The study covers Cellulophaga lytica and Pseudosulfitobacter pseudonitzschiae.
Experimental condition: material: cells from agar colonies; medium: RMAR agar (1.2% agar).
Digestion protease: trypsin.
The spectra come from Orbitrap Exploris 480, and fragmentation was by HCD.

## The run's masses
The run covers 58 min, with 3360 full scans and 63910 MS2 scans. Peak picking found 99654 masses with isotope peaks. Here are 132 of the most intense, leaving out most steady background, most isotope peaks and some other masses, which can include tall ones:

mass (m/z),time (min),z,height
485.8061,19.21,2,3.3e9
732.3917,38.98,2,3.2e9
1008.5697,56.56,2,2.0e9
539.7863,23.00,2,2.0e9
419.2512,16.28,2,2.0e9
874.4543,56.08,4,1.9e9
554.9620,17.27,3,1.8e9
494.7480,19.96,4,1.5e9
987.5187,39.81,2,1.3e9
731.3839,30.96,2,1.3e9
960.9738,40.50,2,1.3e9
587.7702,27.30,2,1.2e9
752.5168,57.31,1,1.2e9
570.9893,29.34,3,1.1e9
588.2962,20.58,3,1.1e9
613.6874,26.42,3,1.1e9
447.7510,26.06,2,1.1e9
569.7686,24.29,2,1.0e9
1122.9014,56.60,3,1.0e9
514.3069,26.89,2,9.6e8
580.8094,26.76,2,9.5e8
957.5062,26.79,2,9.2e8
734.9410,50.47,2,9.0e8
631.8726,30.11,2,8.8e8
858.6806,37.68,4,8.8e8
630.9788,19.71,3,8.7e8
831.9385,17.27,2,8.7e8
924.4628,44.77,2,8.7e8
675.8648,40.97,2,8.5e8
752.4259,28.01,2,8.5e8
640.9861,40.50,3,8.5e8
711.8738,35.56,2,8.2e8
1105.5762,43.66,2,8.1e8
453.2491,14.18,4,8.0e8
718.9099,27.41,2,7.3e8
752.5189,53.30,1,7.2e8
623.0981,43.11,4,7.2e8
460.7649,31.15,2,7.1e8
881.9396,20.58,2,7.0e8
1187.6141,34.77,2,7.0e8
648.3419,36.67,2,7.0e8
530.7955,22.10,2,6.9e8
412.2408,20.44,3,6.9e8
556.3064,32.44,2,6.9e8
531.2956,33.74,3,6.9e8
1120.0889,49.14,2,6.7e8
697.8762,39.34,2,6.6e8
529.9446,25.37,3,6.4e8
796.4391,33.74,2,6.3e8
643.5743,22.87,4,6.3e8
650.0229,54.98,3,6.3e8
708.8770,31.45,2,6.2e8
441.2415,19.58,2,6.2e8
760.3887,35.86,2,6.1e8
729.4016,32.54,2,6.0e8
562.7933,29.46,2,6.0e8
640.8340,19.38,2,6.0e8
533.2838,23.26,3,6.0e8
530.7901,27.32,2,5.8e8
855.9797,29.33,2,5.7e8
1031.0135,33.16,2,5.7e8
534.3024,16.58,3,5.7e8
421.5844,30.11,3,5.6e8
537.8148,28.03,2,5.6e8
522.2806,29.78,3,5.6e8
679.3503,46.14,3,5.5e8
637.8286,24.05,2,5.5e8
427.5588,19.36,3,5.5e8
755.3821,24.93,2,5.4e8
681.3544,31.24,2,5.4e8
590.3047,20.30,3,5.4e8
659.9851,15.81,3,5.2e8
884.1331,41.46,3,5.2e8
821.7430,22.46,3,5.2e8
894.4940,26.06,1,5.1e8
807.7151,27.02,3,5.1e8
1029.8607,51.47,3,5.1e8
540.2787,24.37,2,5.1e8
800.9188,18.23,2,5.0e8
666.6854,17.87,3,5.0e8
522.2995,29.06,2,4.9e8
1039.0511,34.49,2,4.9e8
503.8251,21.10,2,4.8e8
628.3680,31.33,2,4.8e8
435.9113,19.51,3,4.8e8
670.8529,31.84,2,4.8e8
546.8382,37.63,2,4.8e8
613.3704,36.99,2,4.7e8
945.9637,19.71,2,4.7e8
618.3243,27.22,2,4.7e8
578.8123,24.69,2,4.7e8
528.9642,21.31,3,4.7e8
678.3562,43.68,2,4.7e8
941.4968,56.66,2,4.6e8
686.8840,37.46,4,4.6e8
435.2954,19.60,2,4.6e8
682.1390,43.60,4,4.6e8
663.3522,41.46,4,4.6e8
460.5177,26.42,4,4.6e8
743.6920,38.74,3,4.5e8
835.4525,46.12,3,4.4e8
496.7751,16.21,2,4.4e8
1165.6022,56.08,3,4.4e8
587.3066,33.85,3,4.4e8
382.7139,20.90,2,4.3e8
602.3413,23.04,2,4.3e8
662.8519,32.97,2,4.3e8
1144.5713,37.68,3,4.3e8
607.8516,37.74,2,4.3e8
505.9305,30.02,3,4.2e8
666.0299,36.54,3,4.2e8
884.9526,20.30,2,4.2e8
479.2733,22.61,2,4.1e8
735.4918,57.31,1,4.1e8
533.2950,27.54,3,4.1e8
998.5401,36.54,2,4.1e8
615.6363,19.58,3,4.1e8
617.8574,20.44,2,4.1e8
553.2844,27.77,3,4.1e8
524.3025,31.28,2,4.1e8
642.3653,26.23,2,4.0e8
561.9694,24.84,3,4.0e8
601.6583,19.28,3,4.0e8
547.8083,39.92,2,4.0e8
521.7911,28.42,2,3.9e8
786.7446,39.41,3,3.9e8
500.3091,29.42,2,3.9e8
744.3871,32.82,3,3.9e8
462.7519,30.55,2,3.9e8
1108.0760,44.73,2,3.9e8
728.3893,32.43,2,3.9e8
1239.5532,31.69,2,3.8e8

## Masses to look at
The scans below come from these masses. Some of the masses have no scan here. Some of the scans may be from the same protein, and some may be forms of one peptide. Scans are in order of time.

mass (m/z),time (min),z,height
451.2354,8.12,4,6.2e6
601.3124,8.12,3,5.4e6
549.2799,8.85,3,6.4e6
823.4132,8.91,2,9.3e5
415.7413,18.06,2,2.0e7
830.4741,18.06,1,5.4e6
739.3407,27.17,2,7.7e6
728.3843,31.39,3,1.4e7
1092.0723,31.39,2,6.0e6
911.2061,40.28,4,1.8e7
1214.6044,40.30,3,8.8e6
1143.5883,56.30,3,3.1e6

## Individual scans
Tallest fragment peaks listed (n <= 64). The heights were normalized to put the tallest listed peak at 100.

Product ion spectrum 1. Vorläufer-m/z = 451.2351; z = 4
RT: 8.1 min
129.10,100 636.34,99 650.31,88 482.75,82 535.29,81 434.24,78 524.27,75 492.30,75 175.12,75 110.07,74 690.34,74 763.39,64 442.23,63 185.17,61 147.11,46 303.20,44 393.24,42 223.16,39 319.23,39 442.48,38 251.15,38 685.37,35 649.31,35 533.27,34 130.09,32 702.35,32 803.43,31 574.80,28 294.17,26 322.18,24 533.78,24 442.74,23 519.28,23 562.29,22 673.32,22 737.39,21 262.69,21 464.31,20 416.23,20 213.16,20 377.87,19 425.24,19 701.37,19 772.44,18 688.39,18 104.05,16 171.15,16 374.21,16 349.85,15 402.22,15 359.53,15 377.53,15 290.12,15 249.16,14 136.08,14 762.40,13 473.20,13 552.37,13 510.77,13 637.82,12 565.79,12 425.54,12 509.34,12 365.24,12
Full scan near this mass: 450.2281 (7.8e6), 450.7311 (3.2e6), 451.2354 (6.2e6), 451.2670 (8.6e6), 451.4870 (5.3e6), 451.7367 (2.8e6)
Ranking:
- RHVVKGDGDTTTTMGVK (firm, 99%)
Protein: Beta-ketoacyl-[acyl-carrier-protein] synthase III (fabH, F0R9Z7)
Ion assignments:
- y1, 147.11
- y3, 303.20
- y4, 434.24
- y5, 535.29
- y6, 636.34
- y7, 737.39
- b2, 294.17
- b3, 393.24
- b4, 492.30
- b8++, 425.24
- b9++, 482.75
- b10++, 533.27
- y1-H2O, 129.10
- y1-NH3, 130.09
- b8-H2O++, 416.23
- b10-H2O++, 524.27
- b11-H2O++, 574.80
- a3, 365.24
- a4, 464.31
- int TMG, 290.12
- imm M, 104.05
- imm H, 110.07

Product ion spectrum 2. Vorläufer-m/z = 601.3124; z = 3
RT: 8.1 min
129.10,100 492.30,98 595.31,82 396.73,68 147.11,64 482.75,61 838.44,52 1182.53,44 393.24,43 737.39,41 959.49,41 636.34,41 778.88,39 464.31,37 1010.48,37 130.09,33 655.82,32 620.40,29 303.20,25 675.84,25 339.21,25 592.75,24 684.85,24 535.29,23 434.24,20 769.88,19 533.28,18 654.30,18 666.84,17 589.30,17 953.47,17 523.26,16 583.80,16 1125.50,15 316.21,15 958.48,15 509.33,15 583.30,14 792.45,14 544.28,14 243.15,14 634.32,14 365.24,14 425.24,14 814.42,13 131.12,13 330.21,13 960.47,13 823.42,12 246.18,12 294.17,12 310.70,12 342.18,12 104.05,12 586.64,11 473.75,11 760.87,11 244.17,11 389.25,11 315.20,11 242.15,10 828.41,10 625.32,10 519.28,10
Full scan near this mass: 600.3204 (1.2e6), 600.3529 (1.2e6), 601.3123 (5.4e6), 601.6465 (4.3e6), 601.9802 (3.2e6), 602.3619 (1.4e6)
The same neutral mass as scan 1, at another charge and at about the same time. The peaks in common include that scan's b9++, b10++, y1, y3, y4, y5, y6 and y7.
Ranking:
- RHVVKGDGDTTTTMGVK (firm, 99%)
Protein: Beta-ketoacyl-[acyl-carrier-protein] synthase III (fabH, F0R9Z7)
Ion assignments:
- y1, 147.11
- y2, 246.18
- y3, 303.20
- y4, 434.24
- y5, 535.29
- y6, 636.34
- y7, 737.39
- y8, 838.44
- y9, 953.47
- y10, 1010.48
- y11, 1125.50
- y12, 1182.53
- y13++, 655.82
- y16++, 823.42
- b2, 294.17
- b3, 393.24
- b4, 492.30
- b5, 620.40
- b5++, 310.70
- b6++, 339.21
- b7, 792.45
- b7++, 396.73
- b8++, 425.24
- b9++, 482.75
- b10++, 533.28
- b11++, 583.80
- b12++, 634.32
- b13++, 684.85
- b15++, 778.88
- b16++, 828.41
- y1-H2O, 129.10
- y1-NH3, 130.09
- y16-H2O++, 814.42
- b6-H2O++, 330.21
- b9-H2O++, 473.75
- b12-H2O++, 625.32
- b13-H2O++, 675.84
- b15-H2O++, 769.88
- a3, 365.24
- a4, 464.31
- parent-H2O+++, 595.31
- imm M, 104.05

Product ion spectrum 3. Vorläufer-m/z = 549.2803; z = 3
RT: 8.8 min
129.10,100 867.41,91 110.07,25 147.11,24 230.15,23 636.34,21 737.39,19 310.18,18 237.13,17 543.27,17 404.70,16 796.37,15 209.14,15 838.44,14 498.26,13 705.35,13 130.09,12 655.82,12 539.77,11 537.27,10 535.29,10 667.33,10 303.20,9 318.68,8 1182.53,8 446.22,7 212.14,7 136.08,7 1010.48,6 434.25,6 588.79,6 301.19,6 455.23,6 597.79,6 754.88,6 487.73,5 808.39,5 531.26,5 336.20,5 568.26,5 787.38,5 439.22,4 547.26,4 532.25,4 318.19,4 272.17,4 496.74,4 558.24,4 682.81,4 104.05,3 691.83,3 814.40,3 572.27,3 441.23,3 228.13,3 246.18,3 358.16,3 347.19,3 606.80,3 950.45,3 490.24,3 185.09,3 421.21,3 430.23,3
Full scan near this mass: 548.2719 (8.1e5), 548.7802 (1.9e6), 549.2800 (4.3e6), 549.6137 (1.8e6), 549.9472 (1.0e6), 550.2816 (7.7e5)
Relative to scan 1, this peptide measures about 156.09 Da lighter. The peaks in common include scan 1's y1, y3, y4, y5 and y7. Shifted by that mass, divided by the ion's charge: scan 1's b4 to 336.20 (b3 here), b8++ to 347.19 (b7++ here), b9++ to 404.70 (b8++ here), b10++ to 455.23 (b9++ here).
Ranking:
- HVVKGDGDTTTTMGVK (firm, 99%)
Protein: Beta-ketoacyl-[acyl-carrier-protein] synthase III (fabH, F0R9Z7)
Ion assignments:
- y1, 147.11
- y2, 246.18
- y3, 303.20
- y4, 434.25
- y5, 535.29
- y7, 737.39
- y8, 838.44
- y12, 1182.53
- y13++, 655.82
- y14++, 705.35
- y15++, 754.88
- b2, 237.13
- b3, 336.20
- b6, 636.34
- b6++, 318.68
- b7++, 347.19
- b8, 808.39
- b8++, 404.70
- b9++, 455.23
- b10, 1010.48
- b12++, 606.80
- y1-H2O, 129.10
- y1-NH3, 130.09
- b3-H2O, 318.19
- b9-H2O++, 446.22
- b10-H2O++, 496.74
- b11-H2O++, 547.26
- b12-H2O++, 597.79
- b14-H2O++, 691.83
- a2, 209.14
- parent-H2O+++, 543.27
- imm M, 104.05
- imm H, 110.07
Likely interfering peptide: TKAEVEEYK (2+, m/z 548.78): b2 230.15, b3 301.19, y2 310.18, b4 430.23, y3 439.22, y4 568.26, y5 667.33, b7 787.38, y6 796.37, y7 867.41, b8 950.45

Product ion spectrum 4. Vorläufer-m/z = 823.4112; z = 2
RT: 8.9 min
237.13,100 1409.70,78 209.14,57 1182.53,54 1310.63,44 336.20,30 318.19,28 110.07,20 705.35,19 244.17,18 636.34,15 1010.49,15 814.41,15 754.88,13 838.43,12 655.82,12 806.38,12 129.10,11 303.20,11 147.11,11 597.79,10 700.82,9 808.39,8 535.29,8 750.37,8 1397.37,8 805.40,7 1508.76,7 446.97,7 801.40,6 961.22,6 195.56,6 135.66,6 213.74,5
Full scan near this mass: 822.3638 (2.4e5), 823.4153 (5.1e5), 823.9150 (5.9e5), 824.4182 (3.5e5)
The same neutral mass as scan 3, in a different charge state and at about the same time. Recurring here: that scan's y1, y3, y5, y8, y12, y13++, y14++ and y15++.
Ranking:
- HVVKGDGDTTTTMGVK (good, 90%)
Protein: Beta-ketoacyl-[acyl-carrier-protein] synthase III (fabH, F0R9Z7)
Ion assignments:
- y1, 147.11
- y3, 303.20
- y5, 535.29
- y8, 838.43
- y12, 1182.53
- y13, 1310.63
- y13++, 655.82
- y14, 1409.70
- y14++, 705.35
- y15, 1508.76
- y15++, 754.88
- b2, 237.13
- b3, 336.20
- b6, 636.34
- b8, 808.39
- b10, 1010.49
- b14++, 700.82
- y1-H2O, 129.10
- b3-H2O, 318.19
- b12-H2O++, 597.79
- a2, 209.14
- parent-H2O++, 814.41
- imm H, 110.07

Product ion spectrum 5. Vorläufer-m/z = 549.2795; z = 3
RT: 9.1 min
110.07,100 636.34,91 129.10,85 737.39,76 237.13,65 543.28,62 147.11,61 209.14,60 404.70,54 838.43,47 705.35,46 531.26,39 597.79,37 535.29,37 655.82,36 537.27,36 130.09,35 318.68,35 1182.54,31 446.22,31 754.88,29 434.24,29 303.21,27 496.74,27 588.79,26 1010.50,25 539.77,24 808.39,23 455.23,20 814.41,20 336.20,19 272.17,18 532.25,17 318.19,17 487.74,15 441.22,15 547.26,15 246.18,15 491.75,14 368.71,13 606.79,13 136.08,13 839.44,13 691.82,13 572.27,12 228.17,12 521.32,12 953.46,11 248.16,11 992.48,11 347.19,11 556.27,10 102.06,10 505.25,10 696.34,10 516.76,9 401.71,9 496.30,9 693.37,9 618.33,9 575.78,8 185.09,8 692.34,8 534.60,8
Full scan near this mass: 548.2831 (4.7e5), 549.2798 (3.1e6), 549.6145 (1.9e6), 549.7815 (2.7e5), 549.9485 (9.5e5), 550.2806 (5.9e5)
The same precursor as scan 3 and at about the same time. The peaks in common include scan 3's y4, y5, y7, y8, y12, y13++, y14++ and y15++.
Ranking:
- HVVKGDGDTTTTMGVK (firm, 99%)
Protein: Beta-ketoacyl-[acyl-carrier-protein] synthase III (fabH, F0R9Z7)
Ion assignments:
- y1, 147.11
- y2, 246.18
- y3, 303.21
- y4, 434.24
- y5, 535.29
- y7, 737.39
- y8, 838.43
- y9, 953.46
- y12, 1182.54
- y13++, 655.82
- y14++, 705.35
- y15++, 754.88
- b2, 237.13
- b3, 336.20
- b5, 521.32
- b6, 636.34
- b6++, 318.68
- b7, 693.37
- b7++, 347.19
- b8, 808.39
- b8++, 404.70
- b9++, 455.23
- b10, 1010.50
- b11++, 556.27
- b12++, 606.79
- y1-H2O, 129.10
- y1-NH3, 130.09
- y2-H2O, 228.17
- y14-H2O++, 696.34
- b3-H2O, 318.19
- b6-H2O, 618.33
- b9-H2O++, 446.22
- b10-H2O, 992.48
- b10-H2O++, 496.74
- b11-H2O++, 547.26
- b12-H2O++, 597.79
- b14-H2O++, 691.82
- a2, 209.14
- parent-H2O+++, 543.28
- imm H, 110.07

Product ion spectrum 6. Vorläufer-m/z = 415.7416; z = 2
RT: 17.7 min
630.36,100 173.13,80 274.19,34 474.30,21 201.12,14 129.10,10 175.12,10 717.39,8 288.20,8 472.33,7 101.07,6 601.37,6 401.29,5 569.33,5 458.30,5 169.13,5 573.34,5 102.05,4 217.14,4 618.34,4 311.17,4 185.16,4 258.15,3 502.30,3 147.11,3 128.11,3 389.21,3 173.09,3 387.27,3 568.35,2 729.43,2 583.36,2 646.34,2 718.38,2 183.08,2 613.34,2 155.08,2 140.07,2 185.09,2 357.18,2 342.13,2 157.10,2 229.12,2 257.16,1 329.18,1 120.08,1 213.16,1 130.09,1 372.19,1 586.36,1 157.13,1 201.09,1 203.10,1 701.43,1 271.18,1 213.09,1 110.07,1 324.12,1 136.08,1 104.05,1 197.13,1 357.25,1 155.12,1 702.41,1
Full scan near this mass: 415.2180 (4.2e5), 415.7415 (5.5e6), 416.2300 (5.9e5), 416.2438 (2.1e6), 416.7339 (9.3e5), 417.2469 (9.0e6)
Ranking:
- TVGALDVR (firm, 99%)
Protein: Beta-ketoacyl-[acyl-carrier-protein] synthase III (fabH, F0R9Z7)
Ion assignments:
- y1, 175.12
- y2, 274.19
- y3, 389.21
- y4, 502.30
- y5, 573.34
- y6, 630.36
- y7, 729.43
- b2, 201.12
- b3, 258.15
- b4, 329.18
- y2-NH3, 257.16
- y3-NH3, 372.19
- b4-H2O, 311.17
- a2, 173.13
- int VG-CO, 129.10
- int VG, 157.10
- int LD, 229.12
- int GALD, 357.18

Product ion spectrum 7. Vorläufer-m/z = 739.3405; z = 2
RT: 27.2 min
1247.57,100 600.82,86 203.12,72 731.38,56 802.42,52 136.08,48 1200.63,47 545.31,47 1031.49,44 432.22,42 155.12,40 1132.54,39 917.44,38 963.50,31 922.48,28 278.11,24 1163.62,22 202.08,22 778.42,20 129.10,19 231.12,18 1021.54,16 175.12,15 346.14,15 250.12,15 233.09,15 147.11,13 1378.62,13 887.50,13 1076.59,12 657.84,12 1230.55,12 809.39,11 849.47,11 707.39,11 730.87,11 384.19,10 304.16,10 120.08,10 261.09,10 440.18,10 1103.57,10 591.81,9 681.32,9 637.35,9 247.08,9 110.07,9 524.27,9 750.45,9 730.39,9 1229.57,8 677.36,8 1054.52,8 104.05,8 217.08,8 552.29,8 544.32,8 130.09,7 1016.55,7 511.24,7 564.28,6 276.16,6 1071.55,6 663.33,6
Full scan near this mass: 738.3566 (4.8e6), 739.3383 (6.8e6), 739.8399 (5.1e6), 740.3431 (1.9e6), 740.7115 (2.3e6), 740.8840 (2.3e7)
Ranking:
- VMDTNDAWIQER (firm, 99%)
Protein: Beta-ketoacyl-[acyl-carrier-protein] synthase III (fabH, F0R9Z7)
Ion assignments:
- y1, 175.12
- y2, 304.16
- y3, 432.22
- y4, 545.31
- y5, 731.38
- y6, 802.42
- y7, 917.44
- y8, 1031.49
- y9, 1132.54
- y10, 1247.57
- b2, 231.12
- b3, 346.14
- a2, 203.12
- int DT, 217.08
- int MD, 247.08
- imm M, 104.05

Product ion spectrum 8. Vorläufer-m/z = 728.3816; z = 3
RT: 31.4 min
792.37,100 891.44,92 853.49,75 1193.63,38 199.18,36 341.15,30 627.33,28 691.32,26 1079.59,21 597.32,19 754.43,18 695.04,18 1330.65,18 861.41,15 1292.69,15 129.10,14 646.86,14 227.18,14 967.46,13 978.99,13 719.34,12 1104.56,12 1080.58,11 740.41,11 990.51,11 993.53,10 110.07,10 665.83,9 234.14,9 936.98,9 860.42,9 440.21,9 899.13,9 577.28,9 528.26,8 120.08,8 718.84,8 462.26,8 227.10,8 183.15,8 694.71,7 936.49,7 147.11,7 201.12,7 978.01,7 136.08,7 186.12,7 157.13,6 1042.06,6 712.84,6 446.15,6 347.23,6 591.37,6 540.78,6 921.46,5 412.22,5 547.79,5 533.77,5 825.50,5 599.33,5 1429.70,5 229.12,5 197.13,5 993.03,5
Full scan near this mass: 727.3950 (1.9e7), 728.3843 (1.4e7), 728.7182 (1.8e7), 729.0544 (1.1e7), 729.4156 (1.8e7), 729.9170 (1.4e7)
Ranking:
- IIGLGHYVPENVVTNDDLSK (firm, 99%)
Protein: Beta-ketoacyl-[acyl-carrier-protein] synthase III (fabH, F0R9Z7)
Ion assignments:
- y1, 147.11
- y2, 234.14
- y3, 347.23
- y4, 462.26
- y5, 577.28
- y6, 691.32
- y7, 792.37
- y8, 891.44
- y9, 990.51
- y10, 1104.56
- y12, 1330.65
- y12++, 665.83
- y18++, 978.99
- b2, 227.18
- b6, 591.37
- b7, 754.43
- b8, 853.49
- b10, 1079.59
- b11, 1193.63
- b11++, 597.32
- b12, 1292.69
- b12++, 646.86
- y1-H2O, 129.10
- a2, 199.18
- a8, 825.50
- int VP, 197.13
- int VT, 201.12
- int PE, 227.10
- int DL, 229.12
- int PEN, 341.15
- int VPEN, 440.21
- int TNDD, 446.15
- imm H, 110.07
- imm Y, 136.08

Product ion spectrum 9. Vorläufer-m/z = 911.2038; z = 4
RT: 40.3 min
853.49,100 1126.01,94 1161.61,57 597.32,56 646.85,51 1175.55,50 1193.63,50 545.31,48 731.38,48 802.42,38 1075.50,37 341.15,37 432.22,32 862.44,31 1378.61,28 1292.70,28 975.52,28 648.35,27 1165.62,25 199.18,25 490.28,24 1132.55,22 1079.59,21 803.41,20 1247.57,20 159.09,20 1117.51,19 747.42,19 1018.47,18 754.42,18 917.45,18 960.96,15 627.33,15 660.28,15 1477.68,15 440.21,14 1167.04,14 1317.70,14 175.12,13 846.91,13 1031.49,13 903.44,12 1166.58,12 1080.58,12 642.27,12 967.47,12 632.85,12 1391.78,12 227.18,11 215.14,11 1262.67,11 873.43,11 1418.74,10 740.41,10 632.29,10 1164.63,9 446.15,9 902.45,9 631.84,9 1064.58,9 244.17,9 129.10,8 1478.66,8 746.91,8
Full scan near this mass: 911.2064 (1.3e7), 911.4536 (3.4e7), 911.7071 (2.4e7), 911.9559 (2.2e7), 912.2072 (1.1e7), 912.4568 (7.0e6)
Against scan 8, the neutral mass is about 1458.66 Da heavier. The peaks in common include scan 8's b2, b7, b8, b10, b11, b11++, b12 and b12++.
Ranking:
- IIGLGHYVPENVVTNDDLSKVMDTNDAWIQER (firm, 99%)
Protein: Beta-ketoacyl-[acyl-carrier-protein] synthase III (fabH, F0R9Z7)
Ion assignments:
- y1, 175.12
- y3, 432.22
- y4, 545.31
- y5, 731.38
- y6, 802.42
- y7, 917.45
- y8, 1031.49
- y9, 1132.55
- y10, 1247.57
- y11, 1378.61
- y12, 1477.68
- y14++, 846.91
- y15++, 903.44
- y16++, 960.96
- y17++, 1018.47
- y18++, 1075.50
- y19++, 1126.01
- y20++, 1175.55
- b2, 227.18
- b7, 754.42
- b8, 853.49
- b10, 1079.59
- b11, 1193.63
- b11++, 597.32
- b12, 1292.70
- b12++, 646.85
- b13, 1391.78
- b14++, 746.91
- y19-NH3++, 1117.51
- y20-NH3++, 1167.04
- a2, 199.18
- int PEN, 341.15
- int VPEN, 440.21
- int TNDD, 446.15
- imm W, 159.09

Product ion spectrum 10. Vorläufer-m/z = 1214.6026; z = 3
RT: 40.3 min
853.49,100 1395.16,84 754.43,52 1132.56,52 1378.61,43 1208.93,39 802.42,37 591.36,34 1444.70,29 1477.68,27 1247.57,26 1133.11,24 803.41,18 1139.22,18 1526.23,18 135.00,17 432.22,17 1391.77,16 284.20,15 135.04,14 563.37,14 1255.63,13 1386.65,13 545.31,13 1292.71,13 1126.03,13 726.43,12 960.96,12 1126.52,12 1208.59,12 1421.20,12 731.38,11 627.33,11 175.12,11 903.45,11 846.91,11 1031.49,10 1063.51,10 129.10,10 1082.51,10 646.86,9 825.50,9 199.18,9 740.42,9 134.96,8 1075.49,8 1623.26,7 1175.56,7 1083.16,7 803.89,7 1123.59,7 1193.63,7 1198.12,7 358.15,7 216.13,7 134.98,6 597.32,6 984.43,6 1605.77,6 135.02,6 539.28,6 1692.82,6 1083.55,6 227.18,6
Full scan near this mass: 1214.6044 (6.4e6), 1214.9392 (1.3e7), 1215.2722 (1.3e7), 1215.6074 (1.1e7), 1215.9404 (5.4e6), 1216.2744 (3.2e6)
Same neutral mass as scan 9, at another charge and at about the same time. Shared peaks include that scan's y11, y12, y14++, y15++, y16++, y18++, y19++ and y20++.
Ranking:
- IIGLGHYVPENVVTNDDLSKVMDTNDAWIQER (firm, 99%)
Protein: Beta-ketoacyl-[acyl-carrier-protein] synthase III (fabH, F0R9Z7)
Ion assignments:
- y1, 175.12
- y3, 432.22
- y4, 545.31
- y5, 731.38
- y6, 802.42
- y8, 1031.49
- y10, 1247.57
- y11, 1378.61
- y12, 1477.68
- y13, 1605.77
- y14, 1692.82
- y14++, 846.91
- y15++, 903.45
- y16++, 960.96
- y18++, 1075.49
- y19++, 1126.03
- y20++, 1175.56
- y24++, 1395.16
- y25++, 1444.70
- y26++, 1526.23
- y28++, 1623.26
- y30+++, 1139.22
- b2, 227.18
- b3, 284.20
- b6, 591.36
- b7, 754.43
- b8, 853.49
- b11, 1193.63
- b11++, 597.32
- b12, 1292.71
- b12++, 646.86
- b13, 1391.77
- b22++, 1198.12
- b23++, 1255.63
- y24-NH3++, 1386.65
- b21-H2O++, 1123.59
- a2, 199.18
- a6, 563.37
- a7, 726.43
- a8, 825.50
- parent-H2O+++, 1208.59
- parent-NH3+++, 1208.93
- int SK, 216.13
- int GHY, 358.15
- int PENVV, 539.28

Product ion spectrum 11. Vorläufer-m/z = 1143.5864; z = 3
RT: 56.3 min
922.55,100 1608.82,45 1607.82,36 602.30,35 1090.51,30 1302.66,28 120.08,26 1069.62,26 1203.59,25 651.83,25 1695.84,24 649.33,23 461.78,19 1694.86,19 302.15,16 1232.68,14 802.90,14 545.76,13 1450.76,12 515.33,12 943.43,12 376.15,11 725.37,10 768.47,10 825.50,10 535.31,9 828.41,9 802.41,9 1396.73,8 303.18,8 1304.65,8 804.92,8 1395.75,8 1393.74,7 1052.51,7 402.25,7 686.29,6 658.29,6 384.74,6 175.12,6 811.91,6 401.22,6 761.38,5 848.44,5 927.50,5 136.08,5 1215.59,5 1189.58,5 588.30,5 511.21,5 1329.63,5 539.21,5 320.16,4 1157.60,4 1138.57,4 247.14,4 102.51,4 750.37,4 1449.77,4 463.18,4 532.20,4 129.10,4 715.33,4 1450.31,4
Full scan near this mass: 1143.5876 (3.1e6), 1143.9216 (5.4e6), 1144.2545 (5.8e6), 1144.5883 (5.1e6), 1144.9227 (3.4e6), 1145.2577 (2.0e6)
Ranking:
- AGIDKDDIDFIVFATLSPDYYFPGPGVLVQR (firm, 99%)
Protein: Beta-ketoacyl-[acyl-carrier-protein] synthase III (fabH, F0R9Z7)
Ion assignments:
- y1, 175.12
- y2, 303.18
- y3, 402.25
- y4, 515.33
- y7, 768.47
- y7++, 384.74
- y8, 825.50
- y9, 922.55
- y9++, 461.78
- y10, 1069.62
- y10++, 535.31
- y11, 1232.68
- y12, 1395.75
- y14, 1607.82
- y15, 1694.86
- b7, 715.33
- b8, 828.41
- b9, 943.43
- b10, 1090.51
- b10++, 545.76
- b11, 1203.59
- b11++, 602.30
- b12, 1302.66
- b12++, 651.83
- b13++, 725.37
- b15-H2O++, 802.41
- b15-NH3++, 802.90
- int VF, 247.14
- int FPG, 302.15
- int FAT, 320.16
- int SPDY, 463.18
- int PDYYF, 686.29
- imm F, 120.08
- imm Y, 136.08
- y14 M+1, 1608.82

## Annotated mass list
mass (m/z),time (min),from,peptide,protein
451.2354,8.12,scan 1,RHVVKGDGDTTTTMGVK,fabH
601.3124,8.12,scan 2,RHVVKGDGDTTTTMGVK,fabH
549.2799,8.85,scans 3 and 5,HVVKGDGDTTTTMGVK,fabH
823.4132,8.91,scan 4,HVVKGDGDTTTTMGVK,fabH
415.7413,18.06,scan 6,TVGALDVR,fabH
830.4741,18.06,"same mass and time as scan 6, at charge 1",TVGALDVR,fabH
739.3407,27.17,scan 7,VMDTNDAWIQER,fabH
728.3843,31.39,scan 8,IIGLGHYVPENVVTNDDLSK,fabH
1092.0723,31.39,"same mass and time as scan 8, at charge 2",IIGLGHYVPENVVTNDDLSK,fabH
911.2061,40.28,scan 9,IIGLGHYVPENVVTNDDLSKVMDTNDAWIQER,fabH
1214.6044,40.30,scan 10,IIGLGHYVPENVVTNDDLSKVMDTNDAWIQER,fabH
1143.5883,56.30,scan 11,AGIDKDDIDFIVFATLSPDYYFPGPGVLVQR,fabH

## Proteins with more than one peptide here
- Scans 1, 2, 3, 4, 5, 6, 7, 8, 9, 10 and 11: 7 peptides of Beta-ketoacyl-[acyl-carrier-protein] synthase III (fabH, F0R9Z7). These scans cover residues 6-37, 44-60, 69-99 and 105-112 of its 336 residues.